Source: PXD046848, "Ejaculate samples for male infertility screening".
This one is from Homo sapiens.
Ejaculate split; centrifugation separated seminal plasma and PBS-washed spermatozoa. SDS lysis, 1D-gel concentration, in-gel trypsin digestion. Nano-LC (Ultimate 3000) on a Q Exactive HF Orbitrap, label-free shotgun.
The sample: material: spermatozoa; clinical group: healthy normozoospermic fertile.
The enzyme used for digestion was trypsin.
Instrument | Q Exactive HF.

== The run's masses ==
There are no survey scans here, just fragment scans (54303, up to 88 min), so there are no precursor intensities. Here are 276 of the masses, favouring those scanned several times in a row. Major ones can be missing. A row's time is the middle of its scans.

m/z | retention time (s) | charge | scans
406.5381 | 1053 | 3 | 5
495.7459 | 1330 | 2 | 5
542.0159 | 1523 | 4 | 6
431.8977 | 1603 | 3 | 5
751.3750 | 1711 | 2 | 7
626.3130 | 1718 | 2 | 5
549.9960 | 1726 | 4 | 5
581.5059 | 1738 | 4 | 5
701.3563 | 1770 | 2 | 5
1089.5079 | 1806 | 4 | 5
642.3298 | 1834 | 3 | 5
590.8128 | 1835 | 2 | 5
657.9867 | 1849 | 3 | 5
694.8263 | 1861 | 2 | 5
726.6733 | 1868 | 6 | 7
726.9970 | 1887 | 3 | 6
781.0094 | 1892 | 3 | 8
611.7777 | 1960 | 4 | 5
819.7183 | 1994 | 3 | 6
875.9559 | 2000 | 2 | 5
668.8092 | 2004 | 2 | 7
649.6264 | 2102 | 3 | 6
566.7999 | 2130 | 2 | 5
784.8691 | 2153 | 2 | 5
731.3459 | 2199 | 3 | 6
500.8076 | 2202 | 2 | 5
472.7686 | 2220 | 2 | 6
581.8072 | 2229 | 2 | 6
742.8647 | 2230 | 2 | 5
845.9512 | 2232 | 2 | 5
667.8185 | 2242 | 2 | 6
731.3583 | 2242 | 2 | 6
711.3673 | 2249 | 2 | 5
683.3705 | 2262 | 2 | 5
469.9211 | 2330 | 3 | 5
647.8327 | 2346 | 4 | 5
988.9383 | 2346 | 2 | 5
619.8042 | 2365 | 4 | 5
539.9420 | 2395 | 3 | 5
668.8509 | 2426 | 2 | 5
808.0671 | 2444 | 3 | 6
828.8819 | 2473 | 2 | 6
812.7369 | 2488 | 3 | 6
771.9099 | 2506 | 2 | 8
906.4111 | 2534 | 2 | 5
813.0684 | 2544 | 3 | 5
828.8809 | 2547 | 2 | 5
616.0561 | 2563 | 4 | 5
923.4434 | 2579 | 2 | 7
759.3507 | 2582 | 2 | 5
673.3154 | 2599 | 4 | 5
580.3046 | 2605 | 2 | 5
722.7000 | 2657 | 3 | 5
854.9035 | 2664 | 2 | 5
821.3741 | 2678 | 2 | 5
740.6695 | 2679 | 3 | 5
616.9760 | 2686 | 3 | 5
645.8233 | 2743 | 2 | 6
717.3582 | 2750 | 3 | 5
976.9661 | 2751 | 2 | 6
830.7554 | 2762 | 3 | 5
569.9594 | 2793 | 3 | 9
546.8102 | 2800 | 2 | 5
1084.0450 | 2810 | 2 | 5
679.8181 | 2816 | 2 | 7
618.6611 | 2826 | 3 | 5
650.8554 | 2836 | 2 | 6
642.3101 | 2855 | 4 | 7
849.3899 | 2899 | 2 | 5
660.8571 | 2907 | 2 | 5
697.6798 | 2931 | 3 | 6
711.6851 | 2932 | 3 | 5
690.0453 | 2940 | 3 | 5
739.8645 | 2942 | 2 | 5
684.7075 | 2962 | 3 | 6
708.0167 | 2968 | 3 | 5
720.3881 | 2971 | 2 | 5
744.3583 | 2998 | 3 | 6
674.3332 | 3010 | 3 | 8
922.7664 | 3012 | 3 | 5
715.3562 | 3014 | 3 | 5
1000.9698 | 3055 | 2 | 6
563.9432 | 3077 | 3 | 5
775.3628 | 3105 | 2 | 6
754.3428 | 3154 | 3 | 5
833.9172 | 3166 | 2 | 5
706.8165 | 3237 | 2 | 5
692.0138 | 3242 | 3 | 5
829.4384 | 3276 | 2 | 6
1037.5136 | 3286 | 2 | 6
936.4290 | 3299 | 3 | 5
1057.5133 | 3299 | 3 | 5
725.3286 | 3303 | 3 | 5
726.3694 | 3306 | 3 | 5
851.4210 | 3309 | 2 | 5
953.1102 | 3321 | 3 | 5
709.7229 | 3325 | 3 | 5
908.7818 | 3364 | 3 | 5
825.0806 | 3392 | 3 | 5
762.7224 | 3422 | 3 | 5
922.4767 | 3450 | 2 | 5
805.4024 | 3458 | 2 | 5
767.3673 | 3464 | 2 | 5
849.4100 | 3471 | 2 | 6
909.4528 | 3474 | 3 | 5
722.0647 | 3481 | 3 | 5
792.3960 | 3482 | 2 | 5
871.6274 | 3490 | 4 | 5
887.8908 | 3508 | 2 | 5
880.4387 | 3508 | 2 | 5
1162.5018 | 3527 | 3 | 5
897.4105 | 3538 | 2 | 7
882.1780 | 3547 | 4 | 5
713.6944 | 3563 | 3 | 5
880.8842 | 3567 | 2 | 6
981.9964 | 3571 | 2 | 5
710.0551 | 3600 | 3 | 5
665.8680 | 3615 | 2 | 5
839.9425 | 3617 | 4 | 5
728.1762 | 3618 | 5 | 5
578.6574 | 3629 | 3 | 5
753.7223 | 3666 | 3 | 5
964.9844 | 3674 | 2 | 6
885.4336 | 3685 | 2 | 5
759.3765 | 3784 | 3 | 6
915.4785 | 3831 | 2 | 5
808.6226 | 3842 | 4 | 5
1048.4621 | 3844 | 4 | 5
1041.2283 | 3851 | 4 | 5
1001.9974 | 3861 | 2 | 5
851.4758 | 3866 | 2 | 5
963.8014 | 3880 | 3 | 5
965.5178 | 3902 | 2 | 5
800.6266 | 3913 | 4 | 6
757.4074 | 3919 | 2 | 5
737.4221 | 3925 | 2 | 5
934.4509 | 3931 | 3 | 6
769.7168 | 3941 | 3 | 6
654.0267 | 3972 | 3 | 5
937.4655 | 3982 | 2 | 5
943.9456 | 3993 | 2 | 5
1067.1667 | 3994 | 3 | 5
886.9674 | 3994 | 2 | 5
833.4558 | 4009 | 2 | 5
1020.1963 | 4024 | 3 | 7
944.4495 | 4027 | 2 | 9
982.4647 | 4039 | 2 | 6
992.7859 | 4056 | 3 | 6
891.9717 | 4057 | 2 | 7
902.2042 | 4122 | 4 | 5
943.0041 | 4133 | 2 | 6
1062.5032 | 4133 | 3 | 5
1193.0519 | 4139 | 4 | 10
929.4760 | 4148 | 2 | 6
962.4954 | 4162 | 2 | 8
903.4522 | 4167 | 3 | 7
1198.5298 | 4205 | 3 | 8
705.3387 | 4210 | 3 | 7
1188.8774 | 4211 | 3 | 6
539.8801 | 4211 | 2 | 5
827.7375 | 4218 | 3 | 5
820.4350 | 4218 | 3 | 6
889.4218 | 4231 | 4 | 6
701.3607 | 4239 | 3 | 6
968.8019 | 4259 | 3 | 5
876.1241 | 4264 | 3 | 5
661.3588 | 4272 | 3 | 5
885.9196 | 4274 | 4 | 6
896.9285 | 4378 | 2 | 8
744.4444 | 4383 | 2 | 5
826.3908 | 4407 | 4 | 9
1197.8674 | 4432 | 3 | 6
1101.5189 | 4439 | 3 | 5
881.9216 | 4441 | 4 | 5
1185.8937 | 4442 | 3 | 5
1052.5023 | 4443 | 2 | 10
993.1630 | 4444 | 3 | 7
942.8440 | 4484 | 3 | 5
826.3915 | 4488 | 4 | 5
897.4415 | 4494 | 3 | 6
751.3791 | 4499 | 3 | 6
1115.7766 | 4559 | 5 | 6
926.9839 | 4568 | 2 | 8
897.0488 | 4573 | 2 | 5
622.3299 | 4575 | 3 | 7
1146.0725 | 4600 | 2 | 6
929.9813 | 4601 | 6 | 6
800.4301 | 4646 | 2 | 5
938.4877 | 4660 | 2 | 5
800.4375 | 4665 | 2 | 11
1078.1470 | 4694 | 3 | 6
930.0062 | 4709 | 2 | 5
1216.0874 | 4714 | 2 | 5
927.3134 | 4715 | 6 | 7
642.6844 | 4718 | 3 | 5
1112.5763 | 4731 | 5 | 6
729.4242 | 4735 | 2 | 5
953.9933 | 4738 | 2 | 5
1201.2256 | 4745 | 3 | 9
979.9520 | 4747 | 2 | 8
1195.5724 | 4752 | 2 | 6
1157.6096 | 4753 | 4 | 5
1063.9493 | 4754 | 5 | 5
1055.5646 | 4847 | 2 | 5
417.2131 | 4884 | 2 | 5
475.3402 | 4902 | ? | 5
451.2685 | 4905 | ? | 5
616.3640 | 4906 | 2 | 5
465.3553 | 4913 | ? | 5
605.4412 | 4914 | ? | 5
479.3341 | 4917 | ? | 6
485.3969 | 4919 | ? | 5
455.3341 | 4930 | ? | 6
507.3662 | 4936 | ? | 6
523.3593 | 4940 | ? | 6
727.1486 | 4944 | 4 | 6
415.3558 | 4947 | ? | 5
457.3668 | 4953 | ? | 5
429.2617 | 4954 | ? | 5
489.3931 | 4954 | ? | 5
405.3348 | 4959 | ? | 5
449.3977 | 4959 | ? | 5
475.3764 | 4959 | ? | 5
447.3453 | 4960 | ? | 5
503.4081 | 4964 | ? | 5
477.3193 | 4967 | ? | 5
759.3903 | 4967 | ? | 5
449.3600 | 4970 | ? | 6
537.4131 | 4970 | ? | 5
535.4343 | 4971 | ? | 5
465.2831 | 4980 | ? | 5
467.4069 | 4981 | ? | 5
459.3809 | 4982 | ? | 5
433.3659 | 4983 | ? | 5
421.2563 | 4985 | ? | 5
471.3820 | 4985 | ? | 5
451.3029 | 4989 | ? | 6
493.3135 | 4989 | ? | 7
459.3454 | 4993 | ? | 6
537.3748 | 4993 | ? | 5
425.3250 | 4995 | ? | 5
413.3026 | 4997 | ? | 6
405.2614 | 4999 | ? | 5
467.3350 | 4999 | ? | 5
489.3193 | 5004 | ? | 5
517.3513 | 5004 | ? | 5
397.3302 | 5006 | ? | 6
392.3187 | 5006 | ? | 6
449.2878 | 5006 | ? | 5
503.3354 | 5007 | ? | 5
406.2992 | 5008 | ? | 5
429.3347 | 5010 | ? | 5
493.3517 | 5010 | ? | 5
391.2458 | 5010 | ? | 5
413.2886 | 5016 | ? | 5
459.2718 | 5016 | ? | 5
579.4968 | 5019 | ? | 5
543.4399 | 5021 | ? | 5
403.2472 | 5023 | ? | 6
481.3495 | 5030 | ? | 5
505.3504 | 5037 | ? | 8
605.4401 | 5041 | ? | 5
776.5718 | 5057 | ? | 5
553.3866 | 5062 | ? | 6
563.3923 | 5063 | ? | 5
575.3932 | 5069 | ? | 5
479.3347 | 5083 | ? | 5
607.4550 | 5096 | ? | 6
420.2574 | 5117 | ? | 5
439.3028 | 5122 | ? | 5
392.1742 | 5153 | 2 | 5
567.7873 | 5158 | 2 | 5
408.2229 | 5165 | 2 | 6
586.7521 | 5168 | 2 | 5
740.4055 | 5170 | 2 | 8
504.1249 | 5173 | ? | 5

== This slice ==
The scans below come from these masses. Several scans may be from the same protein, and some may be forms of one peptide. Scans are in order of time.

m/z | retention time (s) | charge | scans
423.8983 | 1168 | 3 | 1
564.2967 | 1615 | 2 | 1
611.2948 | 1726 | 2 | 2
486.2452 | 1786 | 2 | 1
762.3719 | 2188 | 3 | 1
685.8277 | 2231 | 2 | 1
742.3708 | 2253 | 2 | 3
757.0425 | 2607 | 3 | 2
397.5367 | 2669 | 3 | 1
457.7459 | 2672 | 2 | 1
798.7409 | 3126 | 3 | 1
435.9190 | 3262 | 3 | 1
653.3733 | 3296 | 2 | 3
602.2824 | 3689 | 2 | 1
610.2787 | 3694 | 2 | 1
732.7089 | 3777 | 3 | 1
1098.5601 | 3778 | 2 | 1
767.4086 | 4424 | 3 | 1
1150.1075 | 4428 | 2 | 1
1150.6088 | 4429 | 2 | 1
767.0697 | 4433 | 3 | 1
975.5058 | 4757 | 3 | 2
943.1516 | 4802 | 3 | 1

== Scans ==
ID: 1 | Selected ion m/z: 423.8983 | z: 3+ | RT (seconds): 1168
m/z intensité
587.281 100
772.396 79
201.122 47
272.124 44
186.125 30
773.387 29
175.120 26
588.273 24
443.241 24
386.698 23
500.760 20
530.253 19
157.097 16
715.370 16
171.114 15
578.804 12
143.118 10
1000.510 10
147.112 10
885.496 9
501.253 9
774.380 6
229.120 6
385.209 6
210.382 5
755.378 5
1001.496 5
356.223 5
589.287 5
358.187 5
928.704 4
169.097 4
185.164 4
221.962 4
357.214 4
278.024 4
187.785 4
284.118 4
What it could be:
#1 LGVDIGKGPEER - 0.99
Source protein: ADP/ATP translocase 4 (SLC25A31, Q9H0C2)
Explained peaks: y1 175.120, y4 530.253, y5 587.281, y6 715.370, y6 2+ 358.187, y7 772.396, y7 2+ 386.698, y8 885.496, y8 2+ 443.241, y9 1000.510, y9 2+ 500.760, y11 2+ 578.804, b2 171.114, b4 385.209, y7-NH3 755.378, a2 143.118, a4 357.214, internal GV 157.097, internal GK 186.125, internal DI-CO 201.122, internal DI 229.120, internal GVD 272.124

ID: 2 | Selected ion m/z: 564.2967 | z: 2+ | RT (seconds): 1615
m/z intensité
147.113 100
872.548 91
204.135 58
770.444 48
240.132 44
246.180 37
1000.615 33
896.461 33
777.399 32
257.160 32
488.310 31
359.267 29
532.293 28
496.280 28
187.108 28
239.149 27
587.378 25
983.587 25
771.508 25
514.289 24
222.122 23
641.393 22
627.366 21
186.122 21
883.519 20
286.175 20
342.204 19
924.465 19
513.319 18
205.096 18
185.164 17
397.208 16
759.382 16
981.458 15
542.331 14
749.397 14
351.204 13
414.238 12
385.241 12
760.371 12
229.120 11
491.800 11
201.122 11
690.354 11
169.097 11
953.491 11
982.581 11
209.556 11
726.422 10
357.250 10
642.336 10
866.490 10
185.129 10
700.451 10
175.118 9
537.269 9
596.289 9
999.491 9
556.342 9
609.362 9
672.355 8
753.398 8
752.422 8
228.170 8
What it could be:
#1 RLFDASSFGK - 0.99
Source protein: ADP/ATP translocase 4 (SLC25A31, Q9H0C2)
Explained peaks: y1 147.113, y2 204.135, y3 351.204, b4 532.293, b6 690.354, b7 777.399, b8 924.465, y2-NH3 187.108, y9-H2O 953.491, b6-H2O 672.355, b7-H2O 759.382, b7-NH3 760.371, a7 749.397, a8 896.461

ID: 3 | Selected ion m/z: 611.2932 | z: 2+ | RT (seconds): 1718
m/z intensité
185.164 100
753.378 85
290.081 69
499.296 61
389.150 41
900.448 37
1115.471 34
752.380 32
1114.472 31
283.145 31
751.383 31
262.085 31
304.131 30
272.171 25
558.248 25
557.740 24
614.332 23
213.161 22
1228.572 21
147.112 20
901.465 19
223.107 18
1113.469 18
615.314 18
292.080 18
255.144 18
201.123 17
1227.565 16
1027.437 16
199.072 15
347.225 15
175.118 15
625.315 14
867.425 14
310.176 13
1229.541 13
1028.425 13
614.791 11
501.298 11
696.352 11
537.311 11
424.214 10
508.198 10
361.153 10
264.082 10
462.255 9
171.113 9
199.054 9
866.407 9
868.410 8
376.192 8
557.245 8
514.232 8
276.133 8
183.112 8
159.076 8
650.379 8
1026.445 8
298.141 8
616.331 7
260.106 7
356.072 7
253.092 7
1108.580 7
What it could be:
#1 ASYFGAYDTVK - 0.99
Source protein: ADP/ATP translocase 4 (SLC25A31, Q9H0C2)
Explained peaks: y1 147.112, y3 347.225, y4 462.255, y5 625.315, y6 696.352, y7 753.378, y8 900.448, b2 159.076, b3-H2O 304.131

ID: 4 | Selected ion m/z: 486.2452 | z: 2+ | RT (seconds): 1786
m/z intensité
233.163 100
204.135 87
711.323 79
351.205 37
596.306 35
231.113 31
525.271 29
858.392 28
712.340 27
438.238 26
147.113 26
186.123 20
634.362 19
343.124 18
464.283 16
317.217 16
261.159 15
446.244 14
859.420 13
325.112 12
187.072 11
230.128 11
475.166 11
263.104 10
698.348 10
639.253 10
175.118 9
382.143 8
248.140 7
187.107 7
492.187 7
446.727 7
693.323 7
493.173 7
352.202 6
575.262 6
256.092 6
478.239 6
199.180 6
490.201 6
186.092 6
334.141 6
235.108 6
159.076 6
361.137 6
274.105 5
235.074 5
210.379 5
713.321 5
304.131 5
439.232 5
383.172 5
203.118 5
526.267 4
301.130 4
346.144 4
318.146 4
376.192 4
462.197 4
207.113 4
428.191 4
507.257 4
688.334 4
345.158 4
Compared with scan 2, this peptide measures about 156.10 Da lighter. Recurring here: scan 2's y1, y2 and y3. Shifted by that mass: that scan's b4 to 376.192 (b3 here).
What it could be:
#1 LFDASSFGK - 0.99
Source protein: ADP/ATP translocase 4 (SLC25A31, Q9H0C2)
Explained peaks: y1 147.113, y2 204.135, y3 351.205, y4 438.238, y5 525.271, y6 596.306, y7 711.323, y8 858.392, b2 261.159, b3 376.192, y2-H2O 186.123, y2-NH3 187.107, y5-H2O 507.257, y7-H2O 693.323, a2 233.163, internal AS 159.076, internal DA 187.072, internal SF-CO 207.113, internal SF 235.108, internal DAS-H2O 256.092, internal FD 263.104, internal DAS 274.105, internal FDA 334.141, internal DASS 361.137

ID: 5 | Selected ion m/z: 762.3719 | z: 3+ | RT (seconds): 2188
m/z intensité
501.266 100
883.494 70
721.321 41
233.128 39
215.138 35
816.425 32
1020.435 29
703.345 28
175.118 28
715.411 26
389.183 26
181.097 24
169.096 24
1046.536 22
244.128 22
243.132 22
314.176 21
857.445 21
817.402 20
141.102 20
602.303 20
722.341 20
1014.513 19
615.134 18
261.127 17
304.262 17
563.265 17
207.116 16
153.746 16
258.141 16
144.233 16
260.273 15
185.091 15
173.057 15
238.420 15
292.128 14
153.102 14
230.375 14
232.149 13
What it could be:
#1 ELATTSTM[+15.9949]PYQYPALTPEQK - 0.90
Source protein: Isoform 2 of Fructose-bisphosphate aldolase A (ALDOA, P04075-2)
Explained peaks: y4 501.266, y5 602.303, y6 715.411, y8 883.494, y9 1046.536, b2 243.132, b3 314.176, y2-NH3 258.141, a2 215.138, internal PYQ 389.183

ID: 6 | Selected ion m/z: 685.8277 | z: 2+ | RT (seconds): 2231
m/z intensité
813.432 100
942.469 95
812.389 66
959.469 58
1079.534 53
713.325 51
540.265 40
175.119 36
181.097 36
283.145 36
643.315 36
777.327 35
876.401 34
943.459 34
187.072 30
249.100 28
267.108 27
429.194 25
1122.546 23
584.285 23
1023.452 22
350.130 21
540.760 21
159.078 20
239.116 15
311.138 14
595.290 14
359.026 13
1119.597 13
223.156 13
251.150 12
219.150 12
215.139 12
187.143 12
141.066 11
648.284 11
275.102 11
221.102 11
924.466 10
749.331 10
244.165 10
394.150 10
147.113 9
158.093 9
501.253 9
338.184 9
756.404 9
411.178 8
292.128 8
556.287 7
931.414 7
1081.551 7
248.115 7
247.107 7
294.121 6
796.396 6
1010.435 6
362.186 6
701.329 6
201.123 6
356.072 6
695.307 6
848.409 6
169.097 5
What it could be:
#1 YQHEGISSFFR - 0.99
Source protein: ADP/ATP translocase 4 (SLC25A31, Q9H0C2)
Explained peaks: y1 175.119, y4 556.287, y5 643.315, y6 756.404, y7 813.432, y8 942.469, y9 1079.534, y9 2+ 540.265, b2 292.128, b3 429.194, y1-NH3 158.093, y7-NH3 796.396, y8-H2O 924.466, y10-H2O 2+ 595.290, b2-NH3 275.102, b3-H2O 411.178

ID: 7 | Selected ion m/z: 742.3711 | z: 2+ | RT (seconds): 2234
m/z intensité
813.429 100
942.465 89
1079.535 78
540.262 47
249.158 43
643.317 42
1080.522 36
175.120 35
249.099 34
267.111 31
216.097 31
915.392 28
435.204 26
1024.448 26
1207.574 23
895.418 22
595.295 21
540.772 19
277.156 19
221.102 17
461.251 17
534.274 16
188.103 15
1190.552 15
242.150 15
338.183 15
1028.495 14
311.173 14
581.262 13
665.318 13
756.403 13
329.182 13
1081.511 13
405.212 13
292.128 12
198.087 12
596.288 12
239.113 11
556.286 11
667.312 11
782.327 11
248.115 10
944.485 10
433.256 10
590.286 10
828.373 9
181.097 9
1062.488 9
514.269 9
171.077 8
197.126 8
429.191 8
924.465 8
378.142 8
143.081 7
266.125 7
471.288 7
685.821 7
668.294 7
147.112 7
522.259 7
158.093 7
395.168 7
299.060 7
Relative to scan 6, the neutral mass is about 113.09 Da heavier. Recurring here: that scan's y1, y4, y5, y6, y7, y8, y9 and y9 2+. Shifted by that mass: scan 6's b2 to 405.212 (b3 here).
What it could be:
#1 IYQHEGISSFFR - 0.99
Source protein: ADP/ATP translocase 4 (SLC25A31, Q9H0C2)
Explained peaks: y1 175.120, y4 556.286, y5 643.317, y6 756.403, y7 813.429, y8 942.465, y9 1079.535, y9 2+ 540.262, y10 1207.574, y11 2+ 685.821, b2 277.156, b3 405.212, y1-NH3 158.093, y8-H2O 924.465, y9-NH3 1062.488, y10-NH3 1190.552, y10-H2O 2+ 595.295, a2 249.158, internal HE-CO 239.113, internal HE-H2O 249.099, internal QH 266.125, internal HE 267.111, internal YQ 292.128, internal QHE 395.168

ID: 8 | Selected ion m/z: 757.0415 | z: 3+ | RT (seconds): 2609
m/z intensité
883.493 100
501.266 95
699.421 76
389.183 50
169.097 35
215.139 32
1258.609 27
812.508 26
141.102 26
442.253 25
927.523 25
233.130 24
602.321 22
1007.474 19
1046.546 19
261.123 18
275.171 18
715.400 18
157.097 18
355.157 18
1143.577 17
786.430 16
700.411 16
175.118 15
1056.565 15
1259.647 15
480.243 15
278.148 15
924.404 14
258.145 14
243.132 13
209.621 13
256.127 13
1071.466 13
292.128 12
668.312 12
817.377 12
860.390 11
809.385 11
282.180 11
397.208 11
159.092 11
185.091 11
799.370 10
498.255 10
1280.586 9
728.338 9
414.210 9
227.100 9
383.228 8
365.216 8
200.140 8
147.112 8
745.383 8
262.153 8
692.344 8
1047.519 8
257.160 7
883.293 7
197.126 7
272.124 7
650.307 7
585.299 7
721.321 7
Relative to scan 5, the neutral mass is about 15.99 Da lighter. The peaks in common include that scan's b2, y4, y6, y8 and y9.
What it could be:
#1 ELATTSTMPYQYPALTPEQK - 0.90
Source protein: Isoform 2 of Fructose-bisphosphate aldolase A (ALDOA, P04075-2)
Explained peaks: y1 147.112, y2 275.171, y4 501.266, y5 602.321, y6 715.400, y7 786.430, y8 883.493, y8 2+ 442.253, y9 1046.546, b2 243.132, y2-H2O 257.160, y2-NH3 258.145, b4-H2O 397.208, b5-H2O 498.255, b6-H2O 585.299, b8-H2O 817.377, a2 215.139, internal PAL 282.180, internal PALT 383.228, internal PYQ 389.183

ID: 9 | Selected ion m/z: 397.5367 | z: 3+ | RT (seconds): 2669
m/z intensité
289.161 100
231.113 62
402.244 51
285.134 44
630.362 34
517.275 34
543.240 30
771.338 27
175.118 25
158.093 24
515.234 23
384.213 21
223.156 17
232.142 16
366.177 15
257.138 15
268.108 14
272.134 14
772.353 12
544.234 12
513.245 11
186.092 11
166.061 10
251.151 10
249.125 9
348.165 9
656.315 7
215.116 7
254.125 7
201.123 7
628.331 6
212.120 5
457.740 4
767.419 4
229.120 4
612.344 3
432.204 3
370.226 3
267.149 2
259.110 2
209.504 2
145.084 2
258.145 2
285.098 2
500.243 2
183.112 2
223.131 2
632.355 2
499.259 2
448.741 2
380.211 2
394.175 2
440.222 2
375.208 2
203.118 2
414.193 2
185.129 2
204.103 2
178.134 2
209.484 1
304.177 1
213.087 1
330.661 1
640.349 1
What it could be:
#1 EFFHIDIGGR - 0.99
Source protein: ADP/ATP translocase 4 (SLC25A31, Q9H0C2)
Explained peaks: y1 175.118, y2 232.142, y3 289.161, y3 2+ 145.084, y4 402.244, y5 517.275, y6 630.362, y7 767.419, y7 2+ 384.213, y8 2+ 457.740, y1-NH3 158.093, y2-NH3 215.116, y3-NH3 272.134, y5-H2O 499.259, y5-NH3 500.243, y6-H2O 612.344, y7-H2O 2+ 375.208, y8-H2O 2+ 448.741, b2-H2O 259.110, b4-H2O 543.240, b5-H2O 656.315, b6-H2O 771.338, a2 249.125, internal ID-CO 201.123, internal HI-CO 223.156, internal ID 229.120, internal HI 251.151, internal FH-CO 257.138, internal FH 285.134, internal HID 366.177, internal FFH 432.204, internal FHID 513.245

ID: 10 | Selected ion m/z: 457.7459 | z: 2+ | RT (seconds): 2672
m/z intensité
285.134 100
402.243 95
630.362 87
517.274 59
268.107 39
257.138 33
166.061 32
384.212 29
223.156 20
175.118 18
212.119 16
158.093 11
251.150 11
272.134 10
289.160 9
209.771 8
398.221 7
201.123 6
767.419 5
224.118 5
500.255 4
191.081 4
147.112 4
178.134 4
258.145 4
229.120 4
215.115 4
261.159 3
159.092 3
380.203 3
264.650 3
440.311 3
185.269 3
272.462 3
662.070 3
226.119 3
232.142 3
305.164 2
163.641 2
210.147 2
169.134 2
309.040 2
Relative to scan 9, this peptide measures about 276.11 Da lighter. Shared peaks include that scan's y1, y2, y3, y4, y5, y6, y7 and y7 2+.
What it could be:
#1 FHIDIGGR - 0.99
Source protein: ADP/ATP translocase 4 (SLC25A31, Q9H0C2)
Explained peaks: y1 175.118, y2 232.142, y3 289.160, y4 402.243, y5 517.274, y6 630.362, y7 767.419, y7 2+ 384.212, b2 285.134, b3 398.221, y1-NH3 158.093, y2-NH3 215.115, y3-NH3 272.134, y5-NH3 500.255, b3-H2O 380.203, a2 257.138, internal ID-CO 201.123, internal HI-CO 223.156, internal ID 229.120, internal HI 251.150

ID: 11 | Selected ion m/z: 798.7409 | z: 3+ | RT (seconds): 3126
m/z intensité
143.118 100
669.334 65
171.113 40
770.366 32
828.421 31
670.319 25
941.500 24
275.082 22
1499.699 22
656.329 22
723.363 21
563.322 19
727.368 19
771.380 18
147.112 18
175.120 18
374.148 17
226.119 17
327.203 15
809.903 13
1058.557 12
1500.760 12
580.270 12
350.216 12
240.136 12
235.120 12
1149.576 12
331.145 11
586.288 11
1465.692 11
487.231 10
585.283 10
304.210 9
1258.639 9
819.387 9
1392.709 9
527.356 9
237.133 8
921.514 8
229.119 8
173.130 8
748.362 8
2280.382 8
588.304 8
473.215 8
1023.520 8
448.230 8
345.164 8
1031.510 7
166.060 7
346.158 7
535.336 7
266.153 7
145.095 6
What it could be:
#1 HFC[+57.0215]GGTLIHPSFVLTAAHC[+57.0215]LR - 0.90
Source protein: Myeloblastin (PRTN3, P24158)
Explained peaks: y1 175.120, y3 448.230, y4 585.283, y5 656.329, y6 727.368, y7 828.421, y8 941.500, y9-NH3 1023.520

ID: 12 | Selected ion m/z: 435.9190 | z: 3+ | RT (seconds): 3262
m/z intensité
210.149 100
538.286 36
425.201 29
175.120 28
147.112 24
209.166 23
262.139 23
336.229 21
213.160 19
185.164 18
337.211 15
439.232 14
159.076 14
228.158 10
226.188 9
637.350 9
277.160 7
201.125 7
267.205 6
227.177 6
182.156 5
What it could be:
#1 GTGGALVLVLYDK - 0.99
Source protein: ADP/ATP translocase 4 (SLC25A31, Q9H0C2)
Explained peaks: y1 147.112, y2 262.139, y3 425.201, y4 538.286, y5 637.350, b2 159.076, b6-H2O 439.232

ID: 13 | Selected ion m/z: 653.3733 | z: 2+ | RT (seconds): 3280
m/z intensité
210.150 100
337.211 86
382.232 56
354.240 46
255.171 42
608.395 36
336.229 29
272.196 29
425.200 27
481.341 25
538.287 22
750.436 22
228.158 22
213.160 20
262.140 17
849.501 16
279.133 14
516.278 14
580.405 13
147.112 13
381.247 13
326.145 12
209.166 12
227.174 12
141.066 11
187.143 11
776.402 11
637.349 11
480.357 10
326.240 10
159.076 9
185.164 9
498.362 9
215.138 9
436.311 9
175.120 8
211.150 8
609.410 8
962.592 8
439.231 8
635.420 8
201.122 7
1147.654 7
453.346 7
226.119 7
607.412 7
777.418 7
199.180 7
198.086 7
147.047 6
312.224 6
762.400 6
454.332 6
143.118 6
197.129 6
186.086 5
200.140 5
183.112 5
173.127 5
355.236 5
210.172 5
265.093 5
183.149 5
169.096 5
Same neutral mass as scan 12, at another charge and at about the same time. Recurring here: that scan's b2, y1, y2, y3, y4 and y5.
What it could be:
#1 GTGGALVLVLYDK - 0.99
Source protein: ADP/ATP translocase 4 (SLC25A31, Q9H0C2)
Explained peaks: y1 147.112, y2 262.140, y3 425.200, y4 538.287, y5 637.349, y6 750.436, y7 849.501, y8 962.592, y11 1147.654, b2 159.076, b2-H2O 141.066, b3-H2O 198.086, b5-H2O 326.145, b6-H2O 439.231

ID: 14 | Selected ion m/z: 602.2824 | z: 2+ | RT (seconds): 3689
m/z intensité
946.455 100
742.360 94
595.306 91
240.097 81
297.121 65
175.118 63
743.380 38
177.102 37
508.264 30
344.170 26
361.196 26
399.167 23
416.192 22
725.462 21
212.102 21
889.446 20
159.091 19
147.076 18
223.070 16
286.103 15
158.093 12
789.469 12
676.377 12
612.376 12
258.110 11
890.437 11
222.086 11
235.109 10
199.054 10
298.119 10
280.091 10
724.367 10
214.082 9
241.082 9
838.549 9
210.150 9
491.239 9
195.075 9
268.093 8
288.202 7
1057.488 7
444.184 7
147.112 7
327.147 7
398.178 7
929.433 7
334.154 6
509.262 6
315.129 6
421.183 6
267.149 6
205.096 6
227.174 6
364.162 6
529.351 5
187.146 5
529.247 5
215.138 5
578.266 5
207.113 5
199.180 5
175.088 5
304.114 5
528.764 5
What it could be:
#1 EQGFFSFWR - 0.99
Source protein: ADP/ATP translocase 4 (SLC25A31, Q9H0C2)
Explained peaks: y1 175.118, y2 361.196, y3 508.264, y4 595.306, y5 742.360, y6 889.446, y7 946.455, b2 258.110, b3 315.129, y1-NH3 158.093, y2-NH3 344.170, y3-NH3 491.239, y4-NH3 578.266, y7-NH3 929.433, y8-NH3 1057.488, y8-H2O 2+ 528.764, y8-NH3 2+ 529.247, b2-H2O 240.097, b2-NH3 241.082, b3-H2O 297.121, b4-H2O 444.184, internal GF-CO 177.102, internal GF 205.096, internal FS-CO 207.113, internal FS 235.109, internal FW 334.154, internal SFW 421.183, imm(W) 159.091

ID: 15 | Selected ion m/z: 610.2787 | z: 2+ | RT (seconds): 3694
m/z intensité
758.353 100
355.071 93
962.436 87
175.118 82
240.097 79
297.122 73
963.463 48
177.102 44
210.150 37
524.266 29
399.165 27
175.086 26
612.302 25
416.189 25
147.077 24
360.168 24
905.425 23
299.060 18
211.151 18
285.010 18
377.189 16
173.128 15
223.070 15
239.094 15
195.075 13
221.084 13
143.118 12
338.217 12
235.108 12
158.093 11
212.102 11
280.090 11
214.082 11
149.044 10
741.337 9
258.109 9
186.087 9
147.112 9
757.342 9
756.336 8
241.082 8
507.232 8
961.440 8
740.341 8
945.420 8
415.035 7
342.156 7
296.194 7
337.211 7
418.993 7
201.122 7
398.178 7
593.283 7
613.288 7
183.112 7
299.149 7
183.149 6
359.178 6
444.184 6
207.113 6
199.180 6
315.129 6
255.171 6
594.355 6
Against scan 14, this peptide measures about 15.99 Da heavier. Shared peaks include that scan's b2, b3 and y1. Shifted by that mass: scan 14's y2 to 377.189, y3 to 524.266, y5 to 758.353, y6 to 905.425, y7 to 962.436.
What it could be:
#1 EQGFFSFW[+15.9949]R - 0.90
Source protein: ADP/ATP translocase 4 (SLC25A31, Q9H0C2)
Explained peaks: y1 175.118, y2 377.189, y3 524.266, y5 758.353, y6 905.425, y7 962.436, b2 258.109, b3 315.129, y1-NH3 158.093, y2-H2O 359.178, y2-NH3 360.168, y3-NH3 507.232, y4-H2O 593.283, y5-H2O 740.341, y5-NH3 741.337, y7-NH3 945.420, b2-H2O 240.097, b2-NH3 241.082, b3-H2O 297.122, b4-H2O 444.184, internal QG 186.087, internal FS-CO 207.113, internal FS 235.108

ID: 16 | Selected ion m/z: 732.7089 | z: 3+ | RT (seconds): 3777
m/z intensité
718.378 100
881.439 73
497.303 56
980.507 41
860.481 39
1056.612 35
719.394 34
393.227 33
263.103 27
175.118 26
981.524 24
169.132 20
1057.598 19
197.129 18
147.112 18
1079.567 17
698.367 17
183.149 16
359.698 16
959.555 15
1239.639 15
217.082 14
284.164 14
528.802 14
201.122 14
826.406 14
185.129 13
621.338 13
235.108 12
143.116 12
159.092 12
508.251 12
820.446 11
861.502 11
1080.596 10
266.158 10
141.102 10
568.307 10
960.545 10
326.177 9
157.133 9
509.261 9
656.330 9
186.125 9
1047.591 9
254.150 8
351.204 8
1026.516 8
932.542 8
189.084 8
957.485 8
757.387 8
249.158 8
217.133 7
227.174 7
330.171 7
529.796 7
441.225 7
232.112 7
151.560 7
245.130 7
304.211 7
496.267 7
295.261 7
What it could be:
#1 LASGGAAGATSLC[+57.0215]VVYPLDFAR - 0.99
Source protein: ADP/ATP translocase 4 (SLC25A31, Q9H0C2)
Explained peaks: y1 175.118, y3 393.227, y4 508.251, y5 621.338, y6 718.378, y6 2+ 359.698, y7 881.439, y7 2+ 441.225, y8 980.507, y9 1079.567, y10 1239.639, b2 185.129, b9 656.330, b10 757.387, b12 957.485, b3-H2O 254.150, b11-H2O 826.406, a2 157.133

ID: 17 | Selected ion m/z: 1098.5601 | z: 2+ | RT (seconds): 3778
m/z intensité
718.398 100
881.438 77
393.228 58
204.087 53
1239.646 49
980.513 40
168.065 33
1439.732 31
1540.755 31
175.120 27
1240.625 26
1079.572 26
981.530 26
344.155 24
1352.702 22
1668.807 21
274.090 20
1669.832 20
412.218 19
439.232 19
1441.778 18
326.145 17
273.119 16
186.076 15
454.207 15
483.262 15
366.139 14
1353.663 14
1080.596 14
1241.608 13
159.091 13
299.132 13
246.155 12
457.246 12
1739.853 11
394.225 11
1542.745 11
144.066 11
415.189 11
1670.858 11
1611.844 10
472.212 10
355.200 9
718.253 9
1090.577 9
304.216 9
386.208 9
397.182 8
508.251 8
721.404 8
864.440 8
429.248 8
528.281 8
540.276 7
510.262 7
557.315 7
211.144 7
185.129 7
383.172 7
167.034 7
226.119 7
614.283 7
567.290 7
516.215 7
The same neutral mass as scan 16, at another charge and at about the same time. Shared peaks include that scan's b2, y1, y3, y4, y7, y8 and y9.
What it could be:
#1 LASGGAAGATSLC[+57.0215]VVYPLDFAR - 0.99
Source protein: ADP/ATP translocase 4 (SLC25A31, Q9H0C2)
Explained peaks: y1 175.120, y2 246.155, y3 393.228, y4 508.251, y6 718.398, y7 881.438, y8 980.513, y9 1079.572, y11 1352.702, y12 1439.732, y13 1540.755, y14 1611.844, y16 1739.853, b2 185.129, b5 386.208, b6 457.246, b7 528.281, y7-NH3 864.440, b6-H2O 439.232, b7-H2O 510.262, b8-H2O 567.290, b18-H2O 1670.858, a6 429.248, internal PL 211.144, internal ASGG 273.119

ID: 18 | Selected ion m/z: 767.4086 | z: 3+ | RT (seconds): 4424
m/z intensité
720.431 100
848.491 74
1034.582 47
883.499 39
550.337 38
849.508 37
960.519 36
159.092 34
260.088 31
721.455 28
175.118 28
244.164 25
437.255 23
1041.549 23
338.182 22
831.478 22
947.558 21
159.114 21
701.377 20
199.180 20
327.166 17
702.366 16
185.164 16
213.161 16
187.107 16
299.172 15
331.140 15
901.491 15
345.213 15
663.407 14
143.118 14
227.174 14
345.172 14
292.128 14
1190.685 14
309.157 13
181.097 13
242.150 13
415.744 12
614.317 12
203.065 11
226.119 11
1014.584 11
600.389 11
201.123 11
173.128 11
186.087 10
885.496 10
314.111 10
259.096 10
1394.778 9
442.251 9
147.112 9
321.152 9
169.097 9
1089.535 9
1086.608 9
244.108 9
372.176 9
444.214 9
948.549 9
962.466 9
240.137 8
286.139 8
What it could be:
#1 SDGIAGLYQGFGVSVQGIIVYR at M+1 - 0.99
Source protein: ADP/ATP translocase 4 (SLC25A31, Q9H0C2)
Explained peaks: y1 175.118, y2 338.182, y3 437.255, y4 550.337, y5 663.407, y6 720.431, y7 848.491, y8 947.558, y9 1034.582, y11 1190.685, y13 1394.778, b2 203.065, b3 260.088, b5 444.214, b7 614.317, b10 962.466, y2-NH3 321.152, y7-NH3 831.478, internal VS-CO 159.114, internal VS-H2O 169.097, internal IV-CO 185.164, internal QG 186.087, internal VS 187.107, internal II-CO 199.180, internal IV 213.161, internal II 227.174, internal GIA 242.150, internal DGI 286.139, internal YQ 292.128, internal QGI 299.172

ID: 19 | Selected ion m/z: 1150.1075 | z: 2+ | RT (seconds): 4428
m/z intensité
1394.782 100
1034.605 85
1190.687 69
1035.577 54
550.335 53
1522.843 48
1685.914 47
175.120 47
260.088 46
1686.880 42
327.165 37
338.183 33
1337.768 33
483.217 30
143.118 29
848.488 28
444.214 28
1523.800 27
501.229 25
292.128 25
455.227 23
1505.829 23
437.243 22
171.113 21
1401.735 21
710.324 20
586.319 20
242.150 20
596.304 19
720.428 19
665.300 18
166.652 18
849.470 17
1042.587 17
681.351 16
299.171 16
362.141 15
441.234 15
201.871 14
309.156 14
What it could be:
#1 SDGIAGLYQGFGVSVQGIIVYR - 0.99
Source protein: ADP/ATP translocase 4 (SLC25A31, Q9H0C2)
Explained peaks: y1 175.120, y2 338.183, y3 437.243, y4 550.335, y6 720.428, y7 848.488, y9 1034.605, y11 1190.687, y12 1337.768, y13 1394.782, y14 1522.843, y15 1685.914, b3 260.088, b5 444.214, b6 501.229, y14-NH3 1505.829, b6-H2O 483.217, b7-H2O 596.304, internal GI-CO 143.118, internal GI 171.113, internal GIA 242.150, internal YQ 292.128, internal QGI 299.171

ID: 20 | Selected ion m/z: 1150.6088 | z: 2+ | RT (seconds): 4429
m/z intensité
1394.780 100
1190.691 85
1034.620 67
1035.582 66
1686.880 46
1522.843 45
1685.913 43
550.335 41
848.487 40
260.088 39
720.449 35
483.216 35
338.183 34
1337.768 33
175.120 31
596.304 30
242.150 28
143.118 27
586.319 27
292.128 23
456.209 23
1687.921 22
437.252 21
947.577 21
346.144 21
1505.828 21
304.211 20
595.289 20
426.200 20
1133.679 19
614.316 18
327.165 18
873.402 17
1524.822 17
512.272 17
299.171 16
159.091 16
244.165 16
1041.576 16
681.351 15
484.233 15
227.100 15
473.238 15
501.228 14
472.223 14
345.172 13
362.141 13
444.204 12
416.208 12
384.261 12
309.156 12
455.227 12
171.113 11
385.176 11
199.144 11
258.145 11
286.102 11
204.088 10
What it could be:
#1 SDGIAGLYQGFGVSVQGIIVYR at M+1 - 0.99
Source protein: ADP/ATP translocase 4 (SLC25A31, Q9H0C2)
Explained peaks: y1 175.120, y2 338.183, y3 437.252, y4 550.335, y6 720.449, y7 848.487, y8 947.577, y9 1034.620, y10 1133.679, y11 1190.691, y12 1337.768, y13 1394.780, y14 1522.843, y15 1685.913, b3 260.088, b5 444.204, b6 501.228, b7 614.316, y14-NH3 1505.828, b5-H2O 426.200, b6-H2O 483.216, b7-H2O 596.304, a6 473.238, a7 586.319, internal GI-CO 143.118, internal GI 171.113, internal GIA 242.150, internal YQ 292.128, internal QGI 299.171

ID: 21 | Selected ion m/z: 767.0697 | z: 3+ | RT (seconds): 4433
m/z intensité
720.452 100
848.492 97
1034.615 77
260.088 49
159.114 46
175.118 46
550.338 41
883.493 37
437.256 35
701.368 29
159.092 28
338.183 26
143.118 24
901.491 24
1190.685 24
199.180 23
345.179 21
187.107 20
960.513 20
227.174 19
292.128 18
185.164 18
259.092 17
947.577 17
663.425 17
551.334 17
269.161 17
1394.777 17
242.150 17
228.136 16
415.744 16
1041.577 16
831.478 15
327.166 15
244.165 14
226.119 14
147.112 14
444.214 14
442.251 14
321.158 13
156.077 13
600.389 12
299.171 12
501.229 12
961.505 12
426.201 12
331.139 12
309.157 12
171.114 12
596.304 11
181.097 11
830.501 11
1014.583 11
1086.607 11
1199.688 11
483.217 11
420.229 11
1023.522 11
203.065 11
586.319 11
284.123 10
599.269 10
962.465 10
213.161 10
The same neutral mass as scan 19, at another charge and at about the same time. Shared peaks include that scan's b6, y1, y2, y4, y7, y9, y11 and y13.
What it could be:
#1 SDGIAGLYQGFGVSVQGIIVYR - 0.90
Source protein: ADP/ATP translocase 4 (SLC25A31, Q9H0C2)
Explained peaks: y1 175.118, y2 338.183, y3 437.256, y4 550.338, y5 663.425, y6 720.452, y7 848.492, y8 947.577, y9 1034.615, y11 1190.685, y13 1394.777, b2 203.065, b3 260.088, b5 444.214, b6 501.229, b10 962.465, y2-NH3 321.158, y3-NH3 420.229, y7-NH3 831.478, b5-H2O 426.201, b6-H2O 483.217, b7-H2O 596.304, internal GI-CO 143.118, internal VS-CO 159.114, internal GI 171.114, internal IV-CO 185.164, internal VS 187.107, internal IV 213.161, internal VQ 228.136, internal GIA 242.150, internal YQ 292.128, internal QGI 299.171

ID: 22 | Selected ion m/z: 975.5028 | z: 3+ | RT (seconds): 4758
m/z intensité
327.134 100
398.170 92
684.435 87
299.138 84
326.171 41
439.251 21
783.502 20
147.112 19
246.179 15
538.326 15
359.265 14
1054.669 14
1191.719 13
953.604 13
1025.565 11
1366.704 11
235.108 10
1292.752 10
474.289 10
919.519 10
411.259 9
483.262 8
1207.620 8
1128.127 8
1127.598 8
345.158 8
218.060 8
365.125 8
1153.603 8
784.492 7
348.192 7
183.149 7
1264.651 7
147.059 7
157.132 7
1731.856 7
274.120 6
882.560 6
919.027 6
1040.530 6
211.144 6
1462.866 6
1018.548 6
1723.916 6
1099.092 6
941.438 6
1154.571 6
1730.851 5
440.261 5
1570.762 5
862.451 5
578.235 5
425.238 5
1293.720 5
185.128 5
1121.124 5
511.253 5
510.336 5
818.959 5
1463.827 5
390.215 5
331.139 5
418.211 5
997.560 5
What it could be:
#1 YYALC[+57.0215]GFGGVLSC[+71.0371]GLTHTAVVPLDLVK - 0.90
Source protein: Isoform B of Solute carrier family 25 member 3 (SLC25A3, Q00325-2)
Explained peaks: y1 147.112, y2 246.179, y3 359.265, y4 474.289, y6 684.435, y7 783.502, y8 882.560, y9 953.604, y10 1054.669, y11 1191.719, y12 1292.752, y14 1462.866, y15 2+ 818.959, y16 1723.916, y17 2+ 919.027, y20 2+ 1025.565, y21 2+ 1099.092, y22 2+ 1127.598, y23 2+ 1207.620, b2 327.134, b3 398.170, b4 511.253, a2 299.138, a4 483.262, internal AL-CO 157.132, internal PL-CO 183.149, internal AL 185.128, internal PL 211.144, internal C[+57.0215]G 218.060, internal YA 235.108, internal LC[+57.0215] 274.120, internal PLD 326.171, internal ALC[+57.0215] 345.158, internal YAL 348.192, internal C[+57.0215]GF 365.125, internal VPLD 425.238, internal PLDL 439.251, internal PLDLV 538.326

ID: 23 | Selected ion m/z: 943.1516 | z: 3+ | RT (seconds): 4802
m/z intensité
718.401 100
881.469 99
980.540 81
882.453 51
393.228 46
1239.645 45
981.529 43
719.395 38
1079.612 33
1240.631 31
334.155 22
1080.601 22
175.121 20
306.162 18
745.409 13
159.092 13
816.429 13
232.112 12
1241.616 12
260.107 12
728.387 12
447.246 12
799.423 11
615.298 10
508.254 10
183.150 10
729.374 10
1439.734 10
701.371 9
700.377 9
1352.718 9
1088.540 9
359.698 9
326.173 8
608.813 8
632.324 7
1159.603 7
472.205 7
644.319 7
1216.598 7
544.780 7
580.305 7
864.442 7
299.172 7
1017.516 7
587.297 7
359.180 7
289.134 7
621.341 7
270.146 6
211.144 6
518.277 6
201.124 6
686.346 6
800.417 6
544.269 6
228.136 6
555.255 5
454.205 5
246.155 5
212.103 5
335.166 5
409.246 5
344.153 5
Against scan 17, this peptide measures about 631.33 Da heavier. The peaks in common include scan 17's y1, y2, y3, y4, y6, y11 and y12. Moved by the same mass: that scan's b5 to 1017.516 (b10 here), b7 to 1159.603 (b12 here).
What it could be:
#1 WFLANLASGGAAGATSLC[+57.0215]VVYPLDFAR - 0.90
Source protein: ADP/ATP translocase 4 (SLC25A31, Q9H0C2)
Explained peaks: y1 175.121, y2 246.155, y3 393.228, y4 508.254, y5 621.341, y6 718.401, y6 2+ 359.698, y7 881.469, y8 980.540, y9 1079.612, y10 1239.645, y11 1352.718, y12 1439.734, b2 334.155, b3 447.246, b4 518.277, b5 632.324, b6 745.409, b7 816.429, b10 1017.516, b11 1088.540, b12 1159.603, b13 1216.598, y6-H2O 700.377, y6-NH3 701.371, y7-NH3 864.442, b5-NH3 615.298, b6-NH3 728.387, b7-NH3 799.423, a2 306.162, internal PL-CO 183.150, internal SL 201.124, internal PL 211.144, internal NL 228.136, internal C[+57.0215]V-CO 232.112, internal C[+57.0215]V 260.107, internal LAN 299.172, internal PLD 326.173, internal C[+57.0215]VV 359.180, imm(W) 159.092

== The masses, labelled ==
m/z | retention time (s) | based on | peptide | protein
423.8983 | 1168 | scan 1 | LGVDIGKGPEER | SLC25A31
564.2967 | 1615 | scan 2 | RLFDASSFGK | SLC25A31
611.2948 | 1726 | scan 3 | ASYFGAYDTVK | SLC25A31
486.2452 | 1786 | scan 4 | LFDASSFGK | SLC25A31
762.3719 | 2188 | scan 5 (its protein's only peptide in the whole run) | ELATTSTM[+15.9949]PYQYPALTPEQK | ALDOA (rests on one peptide)
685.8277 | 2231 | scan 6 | YQHEGISSFFR | SLC25A31
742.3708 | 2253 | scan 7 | IYQHEGISSFFR | SLC25A31
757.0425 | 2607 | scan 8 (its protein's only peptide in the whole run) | ELATTSTMPYQYPALTPEQK | ALDOA (rests on one peptide)
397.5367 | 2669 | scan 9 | EFFHIDIGGR | SLC25A31
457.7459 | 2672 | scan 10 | FHIDIGGR | SLC25A31
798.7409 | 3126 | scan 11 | HFC[+57.0215]GGTLIHPSFVLTAAHC[+57.0215]LR | PRTN3
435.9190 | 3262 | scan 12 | GTGGALVLVLYDK | SLC25A31
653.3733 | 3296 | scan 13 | GTGGALVLVLYDK | SLC25A31
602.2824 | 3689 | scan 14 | EQGFFSFWR | SLC25A31
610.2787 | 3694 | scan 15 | EQGFFSFW[+15.9949]R | SLC25A31
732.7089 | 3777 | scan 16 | LASGGAAGATSLC[+57.0215]VVYPLDFAR | SLC25A31
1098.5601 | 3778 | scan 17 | LASGGAAGATSLC[+57.0215]VVYPLDFAR | SLC25A31
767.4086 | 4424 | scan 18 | SDGIAGLYQGFGVSVQGIIVYR at M+1 | SLC25A31
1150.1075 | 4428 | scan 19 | SDGIAGLYQGFGVSVQGIIVYR | SLC25A31
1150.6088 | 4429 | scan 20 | SDGIAGLYQGFGVSVQGIIVYR at M+1 | SLC25A31
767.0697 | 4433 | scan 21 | SDGIAGLYQGFGVSVQGIIVYR | SLC25A31
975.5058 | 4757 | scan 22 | YYALC[+57.0215]GFGGVLSC[+71.0371]GLTHTAVVPLDLVK | SLC25A3
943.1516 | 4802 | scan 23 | WFLANLASGGAAGATSLC[+57.0215]VVYPLDFAR | SLC25A31

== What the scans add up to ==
- Scans 1, 2, 3, 4, 6, 7, 9, 10, 12, 13, 14, 15, 16, 17, 18, 19, 20, 21 and 23: 13 peptides of ADP/ATP translocase 4 (SLC25A31, Q9H0C2). These scans cover residues 13-22, 76-84, 124-150, 153-164, 179-211, 271-282, 291-303 and 306-315 of its 315 residues.